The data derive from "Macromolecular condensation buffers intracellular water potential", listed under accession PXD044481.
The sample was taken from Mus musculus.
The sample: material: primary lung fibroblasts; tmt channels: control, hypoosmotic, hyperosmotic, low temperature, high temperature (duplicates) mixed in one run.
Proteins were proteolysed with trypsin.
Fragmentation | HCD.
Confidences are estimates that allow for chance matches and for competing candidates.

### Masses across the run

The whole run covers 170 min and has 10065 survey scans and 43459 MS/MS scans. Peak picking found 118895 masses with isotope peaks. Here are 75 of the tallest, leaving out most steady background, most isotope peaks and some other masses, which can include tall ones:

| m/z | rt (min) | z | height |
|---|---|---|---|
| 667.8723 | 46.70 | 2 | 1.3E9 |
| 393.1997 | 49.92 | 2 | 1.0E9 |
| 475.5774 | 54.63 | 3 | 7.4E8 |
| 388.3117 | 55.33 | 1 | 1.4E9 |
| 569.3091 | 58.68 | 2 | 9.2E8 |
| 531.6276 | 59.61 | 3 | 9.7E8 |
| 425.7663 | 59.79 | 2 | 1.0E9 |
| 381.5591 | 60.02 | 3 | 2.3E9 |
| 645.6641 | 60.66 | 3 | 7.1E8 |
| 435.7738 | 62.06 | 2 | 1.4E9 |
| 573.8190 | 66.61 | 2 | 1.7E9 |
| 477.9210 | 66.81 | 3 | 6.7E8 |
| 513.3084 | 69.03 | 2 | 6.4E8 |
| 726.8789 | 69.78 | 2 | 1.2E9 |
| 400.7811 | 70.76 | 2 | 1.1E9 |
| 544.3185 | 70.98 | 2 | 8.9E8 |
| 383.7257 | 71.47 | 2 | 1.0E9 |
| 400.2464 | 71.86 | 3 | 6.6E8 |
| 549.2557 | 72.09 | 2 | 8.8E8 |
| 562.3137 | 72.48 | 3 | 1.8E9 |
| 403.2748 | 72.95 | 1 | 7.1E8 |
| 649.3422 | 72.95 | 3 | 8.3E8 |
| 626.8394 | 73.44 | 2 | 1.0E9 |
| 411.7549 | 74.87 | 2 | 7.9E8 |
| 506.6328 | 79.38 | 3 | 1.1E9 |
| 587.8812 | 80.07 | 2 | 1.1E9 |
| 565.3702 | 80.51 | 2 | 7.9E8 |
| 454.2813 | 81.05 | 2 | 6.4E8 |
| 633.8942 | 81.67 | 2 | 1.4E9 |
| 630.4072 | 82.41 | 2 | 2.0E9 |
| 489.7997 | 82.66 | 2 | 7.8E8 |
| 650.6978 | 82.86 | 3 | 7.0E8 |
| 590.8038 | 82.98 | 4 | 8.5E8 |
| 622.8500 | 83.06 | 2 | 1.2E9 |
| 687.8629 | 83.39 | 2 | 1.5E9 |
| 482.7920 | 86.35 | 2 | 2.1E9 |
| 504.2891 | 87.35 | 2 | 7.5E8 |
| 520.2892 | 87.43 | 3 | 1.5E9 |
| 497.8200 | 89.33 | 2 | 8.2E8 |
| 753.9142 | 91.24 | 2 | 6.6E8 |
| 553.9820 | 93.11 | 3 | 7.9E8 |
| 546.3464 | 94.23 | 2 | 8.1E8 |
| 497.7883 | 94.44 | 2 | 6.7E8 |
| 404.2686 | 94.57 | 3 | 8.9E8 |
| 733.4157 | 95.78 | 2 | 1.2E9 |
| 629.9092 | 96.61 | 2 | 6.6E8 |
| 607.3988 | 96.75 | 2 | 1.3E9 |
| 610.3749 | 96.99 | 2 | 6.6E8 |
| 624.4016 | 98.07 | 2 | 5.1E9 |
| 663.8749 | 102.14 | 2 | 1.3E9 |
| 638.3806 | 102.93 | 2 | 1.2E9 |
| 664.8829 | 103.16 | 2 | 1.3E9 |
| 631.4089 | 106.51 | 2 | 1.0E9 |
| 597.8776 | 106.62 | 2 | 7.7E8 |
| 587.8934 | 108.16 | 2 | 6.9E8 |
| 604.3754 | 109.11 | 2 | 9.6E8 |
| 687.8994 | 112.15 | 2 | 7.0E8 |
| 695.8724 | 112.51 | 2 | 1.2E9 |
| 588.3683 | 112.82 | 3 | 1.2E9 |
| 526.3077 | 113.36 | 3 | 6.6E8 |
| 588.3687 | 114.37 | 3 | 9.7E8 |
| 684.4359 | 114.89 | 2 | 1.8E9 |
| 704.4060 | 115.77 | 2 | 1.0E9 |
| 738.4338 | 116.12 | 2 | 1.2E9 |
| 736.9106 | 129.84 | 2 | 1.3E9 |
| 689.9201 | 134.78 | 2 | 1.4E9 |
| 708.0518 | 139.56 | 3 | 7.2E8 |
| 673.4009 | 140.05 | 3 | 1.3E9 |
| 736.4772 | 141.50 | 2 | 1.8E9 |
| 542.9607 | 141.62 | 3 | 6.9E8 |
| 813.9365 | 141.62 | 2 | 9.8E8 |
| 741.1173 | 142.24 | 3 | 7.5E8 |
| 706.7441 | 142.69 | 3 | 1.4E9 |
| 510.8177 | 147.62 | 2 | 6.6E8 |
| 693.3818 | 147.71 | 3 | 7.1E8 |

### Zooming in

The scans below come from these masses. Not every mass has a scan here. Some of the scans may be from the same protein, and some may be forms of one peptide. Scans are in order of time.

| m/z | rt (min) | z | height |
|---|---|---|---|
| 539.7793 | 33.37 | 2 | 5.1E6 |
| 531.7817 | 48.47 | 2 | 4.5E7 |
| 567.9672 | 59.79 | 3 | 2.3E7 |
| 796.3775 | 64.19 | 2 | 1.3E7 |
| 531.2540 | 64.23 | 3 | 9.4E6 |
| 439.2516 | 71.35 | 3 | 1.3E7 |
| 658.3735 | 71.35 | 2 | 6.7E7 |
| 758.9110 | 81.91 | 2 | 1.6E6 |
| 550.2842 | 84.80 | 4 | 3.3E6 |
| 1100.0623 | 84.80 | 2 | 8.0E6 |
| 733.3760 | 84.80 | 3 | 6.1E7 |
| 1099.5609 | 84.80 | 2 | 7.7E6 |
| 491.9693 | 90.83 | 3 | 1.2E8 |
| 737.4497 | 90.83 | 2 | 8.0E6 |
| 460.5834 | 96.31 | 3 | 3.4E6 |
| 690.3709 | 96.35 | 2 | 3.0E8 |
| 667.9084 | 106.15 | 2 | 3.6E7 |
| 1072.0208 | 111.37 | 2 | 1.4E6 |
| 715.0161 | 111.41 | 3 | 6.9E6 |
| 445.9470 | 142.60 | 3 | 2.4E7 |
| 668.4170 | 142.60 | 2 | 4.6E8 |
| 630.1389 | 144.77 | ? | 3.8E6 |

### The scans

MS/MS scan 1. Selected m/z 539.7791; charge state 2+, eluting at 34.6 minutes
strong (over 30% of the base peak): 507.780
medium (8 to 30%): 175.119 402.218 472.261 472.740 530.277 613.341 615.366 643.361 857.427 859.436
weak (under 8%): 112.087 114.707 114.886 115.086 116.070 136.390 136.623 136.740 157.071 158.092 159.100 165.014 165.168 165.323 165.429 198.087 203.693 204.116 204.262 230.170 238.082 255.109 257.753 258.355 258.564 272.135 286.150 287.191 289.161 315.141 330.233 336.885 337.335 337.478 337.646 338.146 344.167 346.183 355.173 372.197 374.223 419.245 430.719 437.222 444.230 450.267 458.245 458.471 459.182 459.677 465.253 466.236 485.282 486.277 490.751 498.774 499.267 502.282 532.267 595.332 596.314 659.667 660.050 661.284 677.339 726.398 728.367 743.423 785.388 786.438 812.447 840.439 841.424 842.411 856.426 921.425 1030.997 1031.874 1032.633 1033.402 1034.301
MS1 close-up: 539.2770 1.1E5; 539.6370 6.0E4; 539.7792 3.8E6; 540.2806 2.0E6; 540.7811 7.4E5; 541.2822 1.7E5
Marked peaks:
175.119: y1 +R
289.161: y2 +N
677.339: y5 +QLM(ox)
287.191: b1 +(tmt)-G
402.218: b2 +D
530.277: b3 +Q
643.361: b4 +L
158.092: y1-NH3
272.135: y2-NH3
372.197: y3-CH4SO
485.282: y4-CH4SO
613.341: y5-CH4SO
728.367: y6-CH4SO
726.398: b5-CH4SO
840.439: b6-CH4SO
374.223: a2
502.282: a3
615.366: a4
507.780: prec-CH4SO++
112.087: imm R-NH3
230.170: cleaved tag
Assignment: (tmt)-GDQLM(ox)NR (prob. 98%)

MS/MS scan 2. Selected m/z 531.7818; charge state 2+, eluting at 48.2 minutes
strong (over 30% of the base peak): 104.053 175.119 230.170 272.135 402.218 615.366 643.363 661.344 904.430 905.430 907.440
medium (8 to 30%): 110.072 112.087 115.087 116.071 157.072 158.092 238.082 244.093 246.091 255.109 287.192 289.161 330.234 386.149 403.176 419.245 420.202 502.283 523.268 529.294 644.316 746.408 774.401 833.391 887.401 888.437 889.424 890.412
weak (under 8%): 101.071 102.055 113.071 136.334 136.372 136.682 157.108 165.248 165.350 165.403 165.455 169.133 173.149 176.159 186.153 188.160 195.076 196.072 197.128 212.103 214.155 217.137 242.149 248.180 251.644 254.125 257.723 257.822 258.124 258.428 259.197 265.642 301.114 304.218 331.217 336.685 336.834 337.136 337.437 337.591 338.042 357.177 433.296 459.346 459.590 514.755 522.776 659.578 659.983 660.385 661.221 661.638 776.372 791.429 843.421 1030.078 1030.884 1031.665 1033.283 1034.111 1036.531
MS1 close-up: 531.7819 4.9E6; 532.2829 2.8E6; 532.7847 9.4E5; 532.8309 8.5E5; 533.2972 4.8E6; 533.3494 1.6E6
Against scan 1, the neutral mass is about 15.99 Da lighter. The peaks in common include scan 1's b1, b2, b4, y1 and y2. Moved by the same mass: scan 1's y5 to 661.344.
Marked peaks:
175.119: y1 +R
289.161: y2 +N
420.202: y3 +M
661.344: y5 +QL
776.372: y6 +D
287.192: b1 +(tmt)-G
402.218: b2 +D
643.363: b4 +QL
774.401: b5 +M
888.437: b6 +N
157.108: y1-H2O
158.092: y1-NH3
272.135: y2-NH3
403.176: y3-NH3
644.316: y5-NH3
259.197: a1
502.283: a3
615.366: a4
746.408: a5
522.776: prec-H2O++
523.268: prec-NH3++
214.155: internal-QL-CO
242.149: internal-QL
244.093: internal-DQ
246.091: internal-MN
357.177: internal-DQL
101.071: imm Q
104.053: imm M
112.087: imm R-NH3
230.170: cleaved tag
Assignment: (tmt)-GDQLMNR (prob. 85%)

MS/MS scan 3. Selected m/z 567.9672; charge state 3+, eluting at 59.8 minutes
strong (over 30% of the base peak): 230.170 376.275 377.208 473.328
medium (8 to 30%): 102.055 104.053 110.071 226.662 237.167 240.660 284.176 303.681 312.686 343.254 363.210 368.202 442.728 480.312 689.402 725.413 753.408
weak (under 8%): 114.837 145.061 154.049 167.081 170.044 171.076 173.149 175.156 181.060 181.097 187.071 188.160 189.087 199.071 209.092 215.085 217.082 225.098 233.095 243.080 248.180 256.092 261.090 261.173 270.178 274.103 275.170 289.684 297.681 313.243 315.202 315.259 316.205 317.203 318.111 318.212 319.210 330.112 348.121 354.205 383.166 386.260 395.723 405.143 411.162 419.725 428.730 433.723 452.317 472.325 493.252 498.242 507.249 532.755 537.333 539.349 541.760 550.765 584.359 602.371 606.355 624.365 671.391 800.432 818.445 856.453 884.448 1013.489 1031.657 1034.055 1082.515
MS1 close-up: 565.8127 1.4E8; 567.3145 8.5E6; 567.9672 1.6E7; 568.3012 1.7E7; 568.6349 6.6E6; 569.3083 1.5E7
Marked peaks:
376.275: y1 +K(tmt)
473.328: y2 +P
237.167: y2++
602.371: y3 +E
689.402: y4 +S
818.445: y5 +E
343.254: b1 +(tmt)-L
480.312: b2 +H
240.660: b2++
284.176: b3++ +S
624.365: b4 +G
312.686: b4++
753.408: b5 +E
377.208: b5++
884.448: b6 +M
442.728: b6++
1013.489: b7 +E
507.249: b7++
550.765: b8++ +S
584.359: y3-H2O
671.391: y4-H2O
800.432: y5-H2O
275.170: b3-H2O++
606.355: b4-H2O
303.681: b4-H2O++
368.202: b5-H2O++
433.723: b6-H2O++
498.242: b7-H2O++
1082.515: b8-H2O
541.760: b8-H2O++
315.259: a1
452.317: a2
539.349: a3
725.413: a5
856.453: a6
145.061: internal-SG
187.071: internal-GE
189.087: internal-ES-CO
199.071: internal-ES-H2O
217.082: internal-ES
225.098: internal-HS
233.095: internal-EM-CO
243.080: internal-EM-H2O
256.092: internal-SGE-H2O
261.090: internal-EM
274.103: internal-SGE
318.111: internal-GEM
330.112: internal-MES-H2O
348.121: internal-MES
405.143: internal-SGEM
411.162: internal-HSGE
102.055: imm E
104.053: imm M
110.071: imm H
230.170: cleaved tag
Assignment: (tmt)-LHSGEMESEPK(tmt) (prob. 99%)

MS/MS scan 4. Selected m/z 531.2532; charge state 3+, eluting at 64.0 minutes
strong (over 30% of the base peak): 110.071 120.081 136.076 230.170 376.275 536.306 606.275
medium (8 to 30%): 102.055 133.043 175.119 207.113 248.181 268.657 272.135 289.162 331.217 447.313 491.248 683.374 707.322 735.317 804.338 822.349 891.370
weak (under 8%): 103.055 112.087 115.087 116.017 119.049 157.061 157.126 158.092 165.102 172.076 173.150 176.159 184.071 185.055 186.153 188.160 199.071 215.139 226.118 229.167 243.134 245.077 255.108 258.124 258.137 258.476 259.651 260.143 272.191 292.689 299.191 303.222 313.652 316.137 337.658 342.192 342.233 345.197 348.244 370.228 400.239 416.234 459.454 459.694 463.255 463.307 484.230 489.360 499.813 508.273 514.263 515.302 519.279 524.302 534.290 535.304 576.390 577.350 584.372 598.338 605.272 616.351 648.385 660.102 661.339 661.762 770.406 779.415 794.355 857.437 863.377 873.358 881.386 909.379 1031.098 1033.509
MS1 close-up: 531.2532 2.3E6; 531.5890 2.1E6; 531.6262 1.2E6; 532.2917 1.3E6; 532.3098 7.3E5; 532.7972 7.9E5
Marked peaks:
376.275: y1 +K(tmt)
536.306: y2 +C(cam)
268.657: y2++
683.374: y3 +F
342.192: y3++
770.406: y4 +S
857.437: y5 +S
331.217: b1 +(tmt)-T
491.248: b2 +C(cam)
606.275: b3 +D
735.317: b4 +E
822.349: b5 +S
909.379: b6 +S
519.279: y2-NH3
260.143: y2-NH3++
804.338: b5-H2O
891.370: b6-H2O
303.222: a1
463.255: a2
707.322: a4
794.355: a5
881.386: a6
245.077: internal-DE
102.055: imm E
120.081: imm F
133.043: imm C(cam)
230.170: cleaved tag
Assignment: (tmt)-TC(cam)DESSFC(cam)K(tmt) (prob. 99%)
Probable co-eluting peptide: (tmt)-DAVTYTEHAK(tmt) (3+, m/z 531.63): b2 416.234, y2 447.313, b3 515.302, y3 584.372, b4 616.351, b5 779.415

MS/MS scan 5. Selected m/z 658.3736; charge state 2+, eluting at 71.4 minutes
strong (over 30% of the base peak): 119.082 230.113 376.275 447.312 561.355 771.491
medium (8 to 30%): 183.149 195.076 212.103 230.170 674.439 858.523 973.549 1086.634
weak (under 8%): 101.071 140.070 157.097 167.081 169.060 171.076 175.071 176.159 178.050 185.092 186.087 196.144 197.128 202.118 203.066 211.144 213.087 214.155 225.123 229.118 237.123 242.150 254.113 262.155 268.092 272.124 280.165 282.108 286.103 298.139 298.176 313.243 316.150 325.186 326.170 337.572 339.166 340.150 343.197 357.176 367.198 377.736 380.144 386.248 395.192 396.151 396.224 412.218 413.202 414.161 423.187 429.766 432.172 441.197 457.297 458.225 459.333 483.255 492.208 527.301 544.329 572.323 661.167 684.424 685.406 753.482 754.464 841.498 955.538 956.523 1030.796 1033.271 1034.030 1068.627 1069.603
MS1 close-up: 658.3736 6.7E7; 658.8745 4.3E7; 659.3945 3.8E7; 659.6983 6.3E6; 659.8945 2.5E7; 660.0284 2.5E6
Marked peaks:
376.275: y1 +K(tmt)
447.312: y2 +A
561.355: y3 +N
674.439: y4 +L
771.491: y5 +P
386.248: y5++
858.523: y6 +S
429.766: y6++
973.549: y7 +D
1086.634: y8 +I
230.113: b2 +TQ
343.197: b3 +I
458.225: b4 +D
544.329: y3-NH3
754.464: y5-NH3
377.736: y5-NH3++
841.498: y6-NH3
955.538: y7-H2O
956.523: y7-NH3
1068.627: y8-H2O
1069.603: y8-NH3
212.103: b2-H2O
213.087: b2-NH3
325.186: b3-H2O
326.170: b3-NH3
441.197: b4-NH3
202.118: a2
157.097: internal-SP-CO
167.081: internal-SP-H2O
175.071: internal-DS-CO
183.149: internal-PL-CO
185.092: internal-SP
186.087: internal-NA
203.066: internal-DS
211.144: internal-PL
214.155: internal-QI-CO
229.118: internal-ID
242.150: internal-QI
280.165: internal-SPL-H2O
298.139: internal-IDS-H2O
298.176: internal-SPL
316.150: internal-IDS
357.176: internal-QID
396.224: internal-PLNA
412.218: internal-SPLN
413.202: internal-IDSP
101.071: imm Q
230.170: cleaved tag
Assignment: TQIDSPLNAK(tmt) (prob. 99%)

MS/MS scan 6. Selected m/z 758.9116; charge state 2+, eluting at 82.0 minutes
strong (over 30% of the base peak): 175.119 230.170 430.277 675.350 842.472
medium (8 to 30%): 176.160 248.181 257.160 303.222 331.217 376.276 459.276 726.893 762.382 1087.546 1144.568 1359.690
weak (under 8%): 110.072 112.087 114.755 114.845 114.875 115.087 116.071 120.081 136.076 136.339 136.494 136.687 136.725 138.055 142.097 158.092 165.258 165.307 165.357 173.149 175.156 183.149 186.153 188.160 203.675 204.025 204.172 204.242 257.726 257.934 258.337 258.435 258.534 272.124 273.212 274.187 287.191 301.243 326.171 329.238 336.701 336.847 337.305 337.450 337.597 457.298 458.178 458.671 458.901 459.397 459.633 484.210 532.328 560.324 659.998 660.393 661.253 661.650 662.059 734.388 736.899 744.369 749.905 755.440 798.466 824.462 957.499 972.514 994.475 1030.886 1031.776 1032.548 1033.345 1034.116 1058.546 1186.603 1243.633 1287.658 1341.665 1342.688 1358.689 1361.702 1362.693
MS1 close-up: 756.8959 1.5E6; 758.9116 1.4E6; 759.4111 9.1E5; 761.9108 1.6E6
Marked peaks:
175.119: y1 +R
274.187: y2 +V
430.277: y4 +GV
755.440: y7 +PLN(deam)
842.472: y8 +S
957.499: y9 +D
1058.546: y10 +T
1186.603: y11 +Q
331.217: b1 +(tmt)-T
459.276: b2 +Q
560.324: b3 +T
675.350: b4 +D
762.382: b5 +S
972.514: b7 +PL
1087.546: b8 +N(deam)
1144.568: b9 +G
1243.633: b10 +V
158.092: y1-NH3
257.160: y2-NH3
824.462: y8-H2O
744.369: b5-H2O
303.222: a1
532.328: a3
734.388: a5
749.905: prec-H2O++
272.124: internal-N(deam)GV
326.171: internal-PLN(deam)
112.087: imm R-NH3
230.170: cleaved tag
Assignment: (tmt)-TQTDSPLN(deam)GVVR (prob. 99%)

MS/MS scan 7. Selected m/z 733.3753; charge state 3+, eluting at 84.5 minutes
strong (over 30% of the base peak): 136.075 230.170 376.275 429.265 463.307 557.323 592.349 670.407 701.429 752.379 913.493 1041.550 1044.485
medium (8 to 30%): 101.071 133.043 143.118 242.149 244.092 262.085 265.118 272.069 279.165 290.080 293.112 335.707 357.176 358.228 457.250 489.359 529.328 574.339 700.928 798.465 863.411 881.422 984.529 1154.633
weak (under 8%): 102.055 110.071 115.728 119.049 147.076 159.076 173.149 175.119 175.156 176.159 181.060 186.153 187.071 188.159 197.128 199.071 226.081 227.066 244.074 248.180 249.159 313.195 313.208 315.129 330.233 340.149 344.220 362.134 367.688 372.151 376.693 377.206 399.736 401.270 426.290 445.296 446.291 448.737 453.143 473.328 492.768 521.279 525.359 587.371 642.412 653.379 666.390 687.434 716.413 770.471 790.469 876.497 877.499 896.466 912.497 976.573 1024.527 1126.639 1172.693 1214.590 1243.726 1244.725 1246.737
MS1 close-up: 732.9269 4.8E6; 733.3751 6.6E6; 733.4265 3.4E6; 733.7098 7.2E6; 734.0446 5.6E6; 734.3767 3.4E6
Marked peaks:
376.275: y1 +K(tmt)
463.307: y2 +S
592.349: y3 +E
752.379: y4 +C(cam)
376.693: y4++
881.422: y5 +E
1044.485: y6 +Y
1214.590: y8 +GI
358.228: b1 +(tmt)-Q
429.265: b2 +A
557.323: b3 +Q
670.407: b4 +L
798.465: b5 +Q
913.493: b6 +D
984.529: b7 +A
1041.550: b8 +G
1154.633: b9 +I
445.296: y2-H2O
574.339: y3-H2O
367.688: y4-H2O++
863.411: y5-H2O
653.379: b4-NH3
896.466: b6-NH3
1024.527: b8-NH3
330.233: a1
401.270: a2
529.328: a3
642.412: a4
770.471: a5
1126.639: a9
159.076: internal-DA-CO
187.071: internal-DA
242.149: internal-QL
244.092: internal-QD
262.085: internal-EC(cam)-CO
265.118: internal-YE-CO
272.069: internal-EC(cam)-H2O
290.080: internal-EC(cam)
293.112: internal-YE
315.129: internal-QDA
357.176: internal-LQD
372.151: internal-QDAG
453.143: internal-YEC(cam)
101.071: imm Q
102.055: imm E
133.043: imm C(cam)
136.075: imm Y
230.170: cleaved tag
Assignment: (tmt)-QAQLQDAGIYEC(cam)ESK(tmt) (prob. 99%)

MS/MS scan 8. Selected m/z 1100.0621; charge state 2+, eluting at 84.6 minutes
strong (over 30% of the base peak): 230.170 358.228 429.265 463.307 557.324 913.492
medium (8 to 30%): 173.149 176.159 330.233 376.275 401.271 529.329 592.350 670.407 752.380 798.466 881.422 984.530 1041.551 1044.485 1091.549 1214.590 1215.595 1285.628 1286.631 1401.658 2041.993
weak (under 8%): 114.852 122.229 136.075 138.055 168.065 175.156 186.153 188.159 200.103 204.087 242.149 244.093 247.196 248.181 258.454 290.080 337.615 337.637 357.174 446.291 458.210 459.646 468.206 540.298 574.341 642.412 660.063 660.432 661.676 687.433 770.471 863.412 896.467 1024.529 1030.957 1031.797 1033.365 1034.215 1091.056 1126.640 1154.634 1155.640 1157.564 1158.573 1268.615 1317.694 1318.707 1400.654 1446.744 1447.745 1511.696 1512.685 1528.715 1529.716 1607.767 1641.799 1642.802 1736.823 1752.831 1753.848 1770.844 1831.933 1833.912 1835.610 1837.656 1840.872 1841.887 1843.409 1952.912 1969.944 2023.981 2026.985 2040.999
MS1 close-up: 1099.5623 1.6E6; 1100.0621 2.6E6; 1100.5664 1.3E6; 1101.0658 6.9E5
Marked peaks:
376.275: y1 +K(tmt)
463.307: y2 +S
592.350: y3 +E
752.380: y4 +C(cam)
881.422: y5 +E
1044.485: y6 +Y
1157.564: y7 +I
1214.590: y8 +G
1285.628: y9 +A
1400.654: y10 +D
1528.715: y11 +Q
1641.799: y12 +L
358.228: b1 +(tmt)-Q
429.265: b2 +A
557.324: b3 +Q
670.407: b4 +L
798.466: b5 +Q
913.492: b6 +D
984.530: b7 +A
1041.551: b8 +G
1154.634: b9 +I
1317.694: b10 +Y
1446.744: b11 +E
574.341: y3-H2O
863.412: y5-H2O
1511.696: y11-NH3
1752.831: y13-NH3
540.298: b3-NH3
896.467: b6-NH3
1024.529: b8-NH3
330.233: a1
401.271: a2
529.329: a3
642.412: a4
770.471: a5
1126.640: a9
1091.056: prec-NH3++
200.103: internal-AQ
242.149: internal-QL
244.093: internal-QD
290.080: internal-EC(cam)
357.174: internal-LQD
136.075: imm Y
230.170: cleaved tag
1091.549: prec-NH3++ iso1
1155.640: b9 iso1
1158.573: y7 iso1
1215.595: y8 iso1
1286.631: y9 iso1
1318.707: b10 iso1
1401.658: y10 iso1
1447.745: b11 iso1
1529.716: y11 iso1
1642.802: y12 iso1
1753.848: y13-NH3 iso1
Assignment: (tmt)-QAQLQDAGIYEC(cam)ESK(tmt) isolated at M+1 (prob. 99%)

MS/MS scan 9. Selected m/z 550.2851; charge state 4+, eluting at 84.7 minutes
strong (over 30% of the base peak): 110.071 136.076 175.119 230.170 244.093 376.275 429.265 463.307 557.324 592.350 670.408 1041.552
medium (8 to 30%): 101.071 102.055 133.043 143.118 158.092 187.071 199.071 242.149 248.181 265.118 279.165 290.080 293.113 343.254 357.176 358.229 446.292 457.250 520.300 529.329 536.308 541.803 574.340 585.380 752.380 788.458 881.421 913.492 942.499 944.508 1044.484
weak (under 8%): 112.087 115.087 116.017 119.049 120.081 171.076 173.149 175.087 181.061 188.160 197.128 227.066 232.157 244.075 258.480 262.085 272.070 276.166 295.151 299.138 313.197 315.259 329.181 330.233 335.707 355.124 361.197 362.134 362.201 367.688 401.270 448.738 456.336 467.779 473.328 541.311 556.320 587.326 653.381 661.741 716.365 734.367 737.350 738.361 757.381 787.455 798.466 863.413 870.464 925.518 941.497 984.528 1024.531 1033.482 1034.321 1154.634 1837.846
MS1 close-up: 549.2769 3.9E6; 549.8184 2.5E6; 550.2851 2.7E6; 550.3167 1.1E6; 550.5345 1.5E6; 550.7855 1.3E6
Same neutral mass as scan 7, at another charge and at about the same time. The peaks in common include that scan's b8, b9, y1, y2, y3, y4, y5 and y6.
Marked peaks:
376.275: y1 +K(tmt)
463.307: y2 +S
232.157: y2++
592.350: y3 +E
752.380: y4 +C(cam)
881.421: y5 +E
1044.484: y6 +Y
358.229: b1 +(tmt)-Q
429.265: b2 +A
557.324: b3 +Q
670.408: b4 +L
798.466: b5 +Q
913.492: b6 +D
984.528: b7 +A
1041.552: b8 +G
1154.634: b9 +I
574.340: y3-H2O
734.367: y4-H2O
367.688: y4-H2O++
863.413: y5-H2O
653.381: b4-NH3
1024.531: b8-NH3
330.233: a1
401.270: a2
529.329: a3
187.071: internal-DA
242.149: internal-QL
244.093: internal-QD
262.085: internal-EC(cam)-CO
265.118: internal-YE-CO
272.070: internal-EC(cam)-H2O
290.080: internal-EC(cam)
293.113: internal-YE
357.176: internal-LQD
101.071: imm Q
102.055: imm E
133.043: imm C(cam)
136.076: imm Y
230.170: cleaved tag
Assignment: (tmt)-QAQLQDAGIYEC(cam)ESK(tmt) (prob. 99%)

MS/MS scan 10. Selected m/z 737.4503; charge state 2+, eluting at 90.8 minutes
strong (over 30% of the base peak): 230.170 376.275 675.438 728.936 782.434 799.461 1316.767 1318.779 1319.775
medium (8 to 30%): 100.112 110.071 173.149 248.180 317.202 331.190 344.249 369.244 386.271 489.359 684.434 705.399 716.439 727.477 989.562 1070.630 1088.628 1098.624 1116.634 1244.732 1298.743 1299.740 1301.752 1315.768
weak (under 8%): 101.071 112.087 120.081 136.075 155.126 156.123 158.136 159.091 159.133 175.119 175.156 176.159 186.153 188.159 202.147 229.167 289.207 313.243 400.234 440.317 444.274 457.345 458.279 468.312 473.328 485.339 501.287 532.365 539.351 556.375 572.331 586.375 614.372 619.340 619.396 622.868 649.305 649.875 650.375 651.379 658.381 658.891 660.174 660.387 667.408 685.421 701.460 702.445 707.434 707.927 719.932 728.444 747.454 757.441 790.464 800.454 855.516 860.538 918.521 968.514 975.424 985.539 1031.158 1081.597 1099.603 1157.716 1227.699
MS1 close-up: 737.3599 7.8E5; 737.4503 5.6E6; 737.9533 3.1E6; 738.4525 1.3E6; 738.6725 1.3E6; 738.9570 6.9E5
Marked peaks:
376.275: y1 +K(tmt)
489.359: y2 +L
675.438: y3 +W
790.464: y4 +D
918.521: y5 +Q
989.562: y6 +A
1088.628: y7 +V
386.271: b1 +(tmt)-R
485.339: b2 +V
556.375: b3 +A
684.434: b4 +Q
799.461: b5 +D
400.234: b5++
985.539: b6 +W
1098.624: b7 +L
468.312: b2-NH3
539.351: b3-NH3
667.408: b4-NH3
782.434: b5-NH3
968.514: b6-NH3
1081.597: b7-NH3
457.345: a2
1070.630: a7
728.444: prec-H2O++
728.936: prec-NH3++
101.071: imm Q
112.087: imm R-NH3
159.091: imm W
230.170: cleaved tag
Assignment: (tmt)-RVAQDWLK(tmt) (prob. 99%)

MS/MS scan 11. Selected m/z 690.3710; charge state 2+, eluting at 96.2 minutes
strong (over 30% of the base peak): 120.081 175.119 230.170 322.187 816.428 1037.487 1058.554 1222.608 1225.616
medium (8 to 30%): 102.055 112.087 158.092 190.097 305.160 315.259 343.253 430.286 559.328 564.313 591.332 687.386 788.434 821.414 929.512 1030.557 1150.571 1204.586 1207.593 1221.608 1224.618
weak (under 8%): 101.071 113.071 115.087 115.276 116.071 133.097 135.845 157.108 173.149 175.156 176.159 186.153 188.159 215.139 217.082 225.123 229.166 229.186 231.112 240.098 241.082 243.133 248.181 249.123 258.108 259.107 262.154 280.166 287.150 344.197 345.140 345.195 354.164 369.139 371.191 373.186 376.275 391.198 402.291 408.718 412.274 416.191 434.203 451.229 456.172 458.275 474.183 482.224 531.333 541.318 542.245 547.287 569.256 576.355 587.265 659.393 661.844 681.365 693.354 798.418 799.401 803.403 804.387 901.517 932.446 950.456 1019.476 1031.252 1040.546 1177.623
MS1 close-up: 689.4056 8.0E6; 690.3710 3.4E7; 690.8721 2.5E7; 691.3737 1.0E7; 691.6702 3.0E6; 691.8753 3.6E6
Marked peaks:
175.119: y1 +R
322.187: y2 +F
451.229: y3 +E
564.313: y4 +L
693.354: y5 +E
821.414: y6 +Q
950.456: y7 +E
1037.487: y8 +S
343.253: b1 +(tmt)-L
430.286: b2 +S
559.328: b3 +E
687.386: b4 +Q
816.428: b5 +E
929.512: b6 +L
1058.554: b7 +E
157.108: y1-H2O
158.092: y1-NH3
305.160: y2-NH3
434.203: y3-NH3
547.287: y4-NH3
803.403: y6-H2O
804.387: y6-NH3
932.446: y7-H2O
1019.476: y8-H2O
412.274: b2-H2O
541.318: b3-H2O
798.418: b5-H2O
799.401: b5-NH3
1040.546: b7-H2O
315.259: a1
402.291: a2
531.333: a3
659.393: a4
788.434: a5
901.517: a6
1030.557: a7
681.365: prec-H2O++
215.139: internal-EL-CO
217.082: internal-SE
225.123: internal-EL-H2O
240.098: internal-EQ-H2O
243.133: internal-EL
258.108: internal-EQ
345.140: internal-SEQ
371.191: internal-QEL
474.183: internal-SEQE
101.071: imm Q
102.055: imm E
112.087: imm R-NH3
120.081: imm F
230.170: cleaved tag
Assignment: (tmt)-LSEQELEFR (prob. 99%)

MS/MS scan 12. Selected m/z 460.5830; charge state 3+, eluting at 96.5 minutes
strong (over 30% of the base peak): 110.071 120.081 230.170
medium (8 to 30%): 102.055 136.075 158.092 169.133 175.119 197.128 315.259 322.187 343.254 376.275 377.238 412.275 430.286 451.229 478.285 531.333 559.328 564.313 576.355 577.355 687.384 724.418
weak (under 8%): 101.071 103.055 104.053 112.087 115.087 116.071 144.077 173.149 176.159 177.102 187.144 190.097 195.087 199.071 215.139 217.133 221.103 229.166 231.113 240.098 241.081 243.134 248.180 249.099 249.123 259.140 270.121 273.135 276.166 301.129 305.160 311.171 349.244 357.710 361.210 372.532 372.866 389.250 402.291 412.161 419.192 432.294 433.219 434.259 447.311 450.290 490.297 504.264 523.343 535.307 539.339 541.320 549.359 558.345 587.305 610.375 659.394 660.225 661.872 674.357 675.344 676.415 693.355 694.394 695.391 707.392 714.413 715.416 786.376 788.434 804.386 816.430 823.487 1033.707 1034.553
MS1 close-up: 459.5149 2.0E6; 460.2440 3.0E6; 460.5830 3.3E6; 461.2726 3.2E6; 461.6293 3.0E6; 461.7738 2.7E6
The same neutral mass as scan 11, in a different charge state and at about the same time. Recurring here: scan 11's b3, b4, b5, y1, y2, y3, y4 and y5.
Marked peaks:
175.119: y1 +R
322.187: y2 +F
451.229: y3 +E
564.313: y4 +L
693.355: y5 +E
343.254: b1 +(tmt)-L
430.286: b2 +S
559.328: b3 +E
687.384: b4 +Q
816.430: b5 +E
158.092: y1-NH3
305.160: y2-NH3
433.219: y3-H2O
675.344: y5-H2O
804.386: y6-NH3
412.275: b2-H2O
541.320: b3-H2O
315.259: a1
402.291: a2
531.333: a3
659.394: a4
788.434: a5
101.071: imm Q
102.055: imm E
112.087: imm R-NH3
120.081: imm F
230.170: cleaved tag
Assignment: (tmt)-LSEQELEFR (prob. 99%)

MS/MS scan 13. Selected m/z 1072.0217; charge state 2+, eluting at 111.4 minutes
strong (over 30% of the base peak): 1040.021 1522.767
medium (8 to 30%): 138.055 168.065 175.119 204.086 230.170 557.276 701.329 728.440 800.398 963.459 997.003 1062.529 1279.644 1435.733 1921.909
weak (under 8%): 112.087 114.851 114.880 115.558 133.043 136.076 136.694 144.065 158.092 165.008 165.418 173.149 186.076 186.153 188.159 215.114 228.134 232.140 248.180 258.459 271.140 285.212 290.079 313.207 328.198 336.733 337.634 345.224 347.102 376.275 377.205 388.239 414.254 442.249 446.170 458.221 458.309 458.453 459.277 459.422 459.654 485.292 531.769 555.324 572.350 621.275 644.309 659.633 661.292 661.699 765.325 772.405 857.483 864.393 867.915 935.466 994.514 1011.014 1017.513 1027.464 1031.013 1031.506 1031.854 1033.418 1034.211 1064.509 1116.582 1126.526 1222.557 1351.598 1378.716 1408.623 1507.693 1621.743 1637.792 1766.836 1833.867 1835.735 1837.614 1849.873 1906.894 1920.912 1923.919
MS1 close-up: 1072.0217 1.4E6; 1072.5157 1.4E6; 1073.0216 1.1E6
Marked peaks:
175.119: y1 +R
232.140: y2 +G
345.224: y3 +I
458.309: y4 +L
572.350: y5 +N
728.440: y7 +GV
857.483: y8 +E
1017.513: y9 +C(cam)
1116.582: y10 +V
1279.644: y11 +Y
1378.716: y12 +V
1435.733: y13 +G
1522.767: y14 +S
1637.792: y15 +D
1766.836: y16 +E
377.205: b1 +(tmt)-M(ox)
621.275: b3 +ED
765.325: b5 +SG
864.393: b6 +V
1027.464: b7 +Y
1126.526: b8 +V
158.092: y1-NH3
215.114: y2-NH3
328.198: y3-NH3
555.324: y5-NH3
442.249: b2-CH4SO
557.276: b3-CH4SO
644.309: b4-CH4SO
701.329: b5-CH4SO
800.398: b6-CH4SO
963.459: b7-CH4SO
1062.529: b8-CH4SO
1222.557: b9-CH4SO
1351.598: b10-CH4SO
1408.623: b11-CH4SO
1507.693: b12-CH4SO
1621.743: b13-CH4SO
1040.021: prec-CH4SO++
271.140: internal-GVN
347.102: internal-C(cam)EG
446.170: internal-VC(cam)EG
112.087: imm R-NH3
133.043: imm C(cam)
136.076: imm Y
230.170: cleaved tag
Assignment: (tmt)-M(ox)EDSGVYVC(cam)EGVNLIGR (prob. 99%)

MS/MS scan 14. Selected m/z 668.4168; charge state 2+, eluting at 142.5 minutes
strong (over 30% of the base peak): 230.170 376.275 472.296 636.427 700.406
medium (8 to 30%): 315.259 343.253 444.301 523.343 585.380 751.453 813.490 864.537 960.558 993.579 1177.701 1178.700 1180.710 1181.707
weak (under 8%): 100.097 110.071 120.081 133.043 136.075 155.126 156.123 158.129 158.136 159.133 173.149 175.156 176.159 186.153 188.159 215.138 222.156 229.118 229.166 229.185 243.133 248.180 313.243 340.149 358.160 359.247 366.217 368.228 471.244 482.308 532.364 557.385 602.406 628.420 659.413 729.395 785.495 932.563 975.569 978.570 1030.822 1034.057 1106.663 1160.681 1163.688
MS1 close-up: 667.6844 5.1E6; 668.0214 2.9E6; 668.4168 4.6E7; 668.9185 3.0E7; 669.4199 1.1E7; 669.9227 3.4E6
Marked peaks:
376.275: y1 +K(tmt)
523.343: y2 +F
636.427: y3 +L
751.453: y4 +D
864.537: y5 +I
993.579: y6 +E
343.253: b1 +(tmt)-L
472.296: b2 +E
585.380: b3 +I
700.406: b4 +D
813.490: b5 +L
960.558: b6 +F
359.247: y1-NH3
975.569: y6-H2O
315.259: a1
444.301: a2
557.385: a3
785.495: a5
932.563: a6
659.413: prec-H2O++
215.138: internal-EI-CO
229.118: internal-ID
243.133: internal-EI
340.149: internal-EID-H2O
358.160: internal-EID
471.244: internal-EIDL
120.081: imm F
230.170: cleaved tag
Assignment: (tmt)-LEIDLFK(tmt) (prob. 99%)

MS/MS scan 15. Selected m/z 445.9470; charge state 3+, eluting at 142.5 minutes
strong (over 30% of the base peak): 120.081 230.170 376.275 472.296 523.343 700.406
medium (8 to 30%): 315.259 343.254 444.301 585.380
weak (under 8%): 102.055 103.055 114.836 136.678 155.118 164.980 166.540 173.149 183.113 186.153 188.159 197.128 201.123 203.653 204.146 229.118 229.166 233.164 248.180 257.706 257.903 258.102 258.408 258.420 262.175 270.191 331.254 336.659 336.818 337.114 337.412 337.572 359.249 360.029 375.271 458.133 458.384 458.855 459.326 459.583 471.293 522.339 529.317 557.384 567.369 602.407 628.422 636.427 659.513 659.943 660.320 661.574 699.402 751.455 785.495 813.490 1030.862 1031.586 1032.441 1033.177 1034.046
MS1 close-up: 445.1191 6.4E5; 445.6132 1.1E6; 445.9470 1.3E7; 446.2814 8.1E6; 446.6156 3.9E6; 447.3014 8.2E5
The same neutral mass as scan 14, at another charge and at about the same time. Shared peaks include scan 14's b2, b3, b4, b5, y1, y2, y3 and y4.
Marked peaks:
376.275: y1 +K(tmt)
523.343: y2 +F
262.175: y2++
636.427: y3 +L
751.455: y4 +D
343.254: b1 +(tmt)-L
472.296: b2 +E
585.380: b3 +I
700.406: b4 +D
813.490: b5 +L
359.249: y1-NH3
567.369: b3-H2O
315.259: a1
444.301: a2
557.384: a3
785.495: a5
201.123: internal-ID-CO
229.118: internal-ID
102.055: imm E
120.081: imm F
230.170: cleaved tag
Assignment: (tmt)-LEIDLFK(tmt) (prob. 99%)

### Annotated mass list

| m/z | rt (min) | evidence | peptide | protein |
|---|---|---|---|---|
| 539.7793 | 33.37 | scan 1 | (tmt)-GDQLM(ox)NR | Vcam1 |
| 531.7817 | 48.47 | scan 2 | (tmt)-GDQLMNR | Vcam1 |
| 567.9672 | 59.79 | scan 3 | (tmt)-LHSGEMESEPK(tmt) | Vcam1 |
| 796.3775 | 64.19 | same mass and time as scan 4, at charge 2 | (tmt)-TC(cam)DESSFC(cam)K(tmt) | Ganab |
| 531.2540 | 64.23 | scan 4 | (tmt)-TC(cam)DESSFC(cam)K(tmt) | Ganab |
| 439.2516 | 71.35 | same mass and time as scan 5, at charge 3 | TQIDSPLNAK(tmt) | Vcam1 |
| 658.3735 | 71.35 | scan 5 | TQIDSPLNAK(tmt) | Vcam1 |
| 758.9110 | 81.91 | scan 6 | (tmt)-TQTDSPLN(deam)GVVR | Vcam1 |
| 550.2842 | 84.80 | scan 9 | (tmt)-QAQLQDAGIYEC(cam)ESK(tmt) | Vcam1 |
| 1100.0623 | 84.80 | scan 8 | (tmt)-QAQLQDAGIYEC(cam)ESK(tmt) isolated at M+1 | Vcam1 |
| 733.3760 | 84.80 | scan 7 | (tmt)-QAQLQDAGIYEC(cam)ESK(tmt) | Vcam1 |
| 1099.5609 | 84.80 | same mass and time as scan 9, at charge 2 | (tmt)-QAQLQDAGIYEC(cam)ESK(tmt) | Vcam1 |
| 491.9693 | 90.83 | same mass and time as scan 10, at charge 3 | (tmt)-RVAQDWLK(tmt) | Immt |
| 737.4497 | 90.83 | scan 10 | (tmt)-RVAQDWLK(tmt) | Immt |
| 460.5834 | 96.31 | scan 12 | (tmt)-LSEQELEFR | Immt |
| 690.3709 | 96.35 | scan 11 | (tmt)-LSEQELEFR | Immt |
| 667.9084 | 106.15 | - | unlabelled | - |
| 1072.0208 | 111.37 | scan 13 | (tmt)-M(ox)EDSGVYVC(cam)EGVNLIGR | Vcam1 |
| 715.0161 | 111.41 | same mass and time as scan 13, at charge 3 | (tmt)-M(ox)EDSGVYVC(cam)EGVNLIGR | Vcam1 |
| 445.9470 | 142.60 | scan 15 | (tmt)-LEIDLFK(tmt) | Vcam1 |
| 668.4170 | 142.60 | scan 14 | (tmt)-LEIDLFK(tmt) | Vcam1 |
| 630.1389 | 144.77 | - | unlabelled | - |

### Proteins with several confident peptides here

- Scans 1, 2, 3, 5, 6, 7, 8, 9, 13, 14 and 15: 7 peptides of Vascular cell adhesion protein 1 (Vcam1, P29533). These scans cover residues 61-70, 148-161, 283-299, 349-360, 487-497 and 657-671 of its 739 residues.
- Scans 10, 11 and 12: 2 peptides of MICOS complex subunit Mic60 (Immt, Q8CAQ8). These scans cover residues 516-524 and 718-725 of its 757 residues.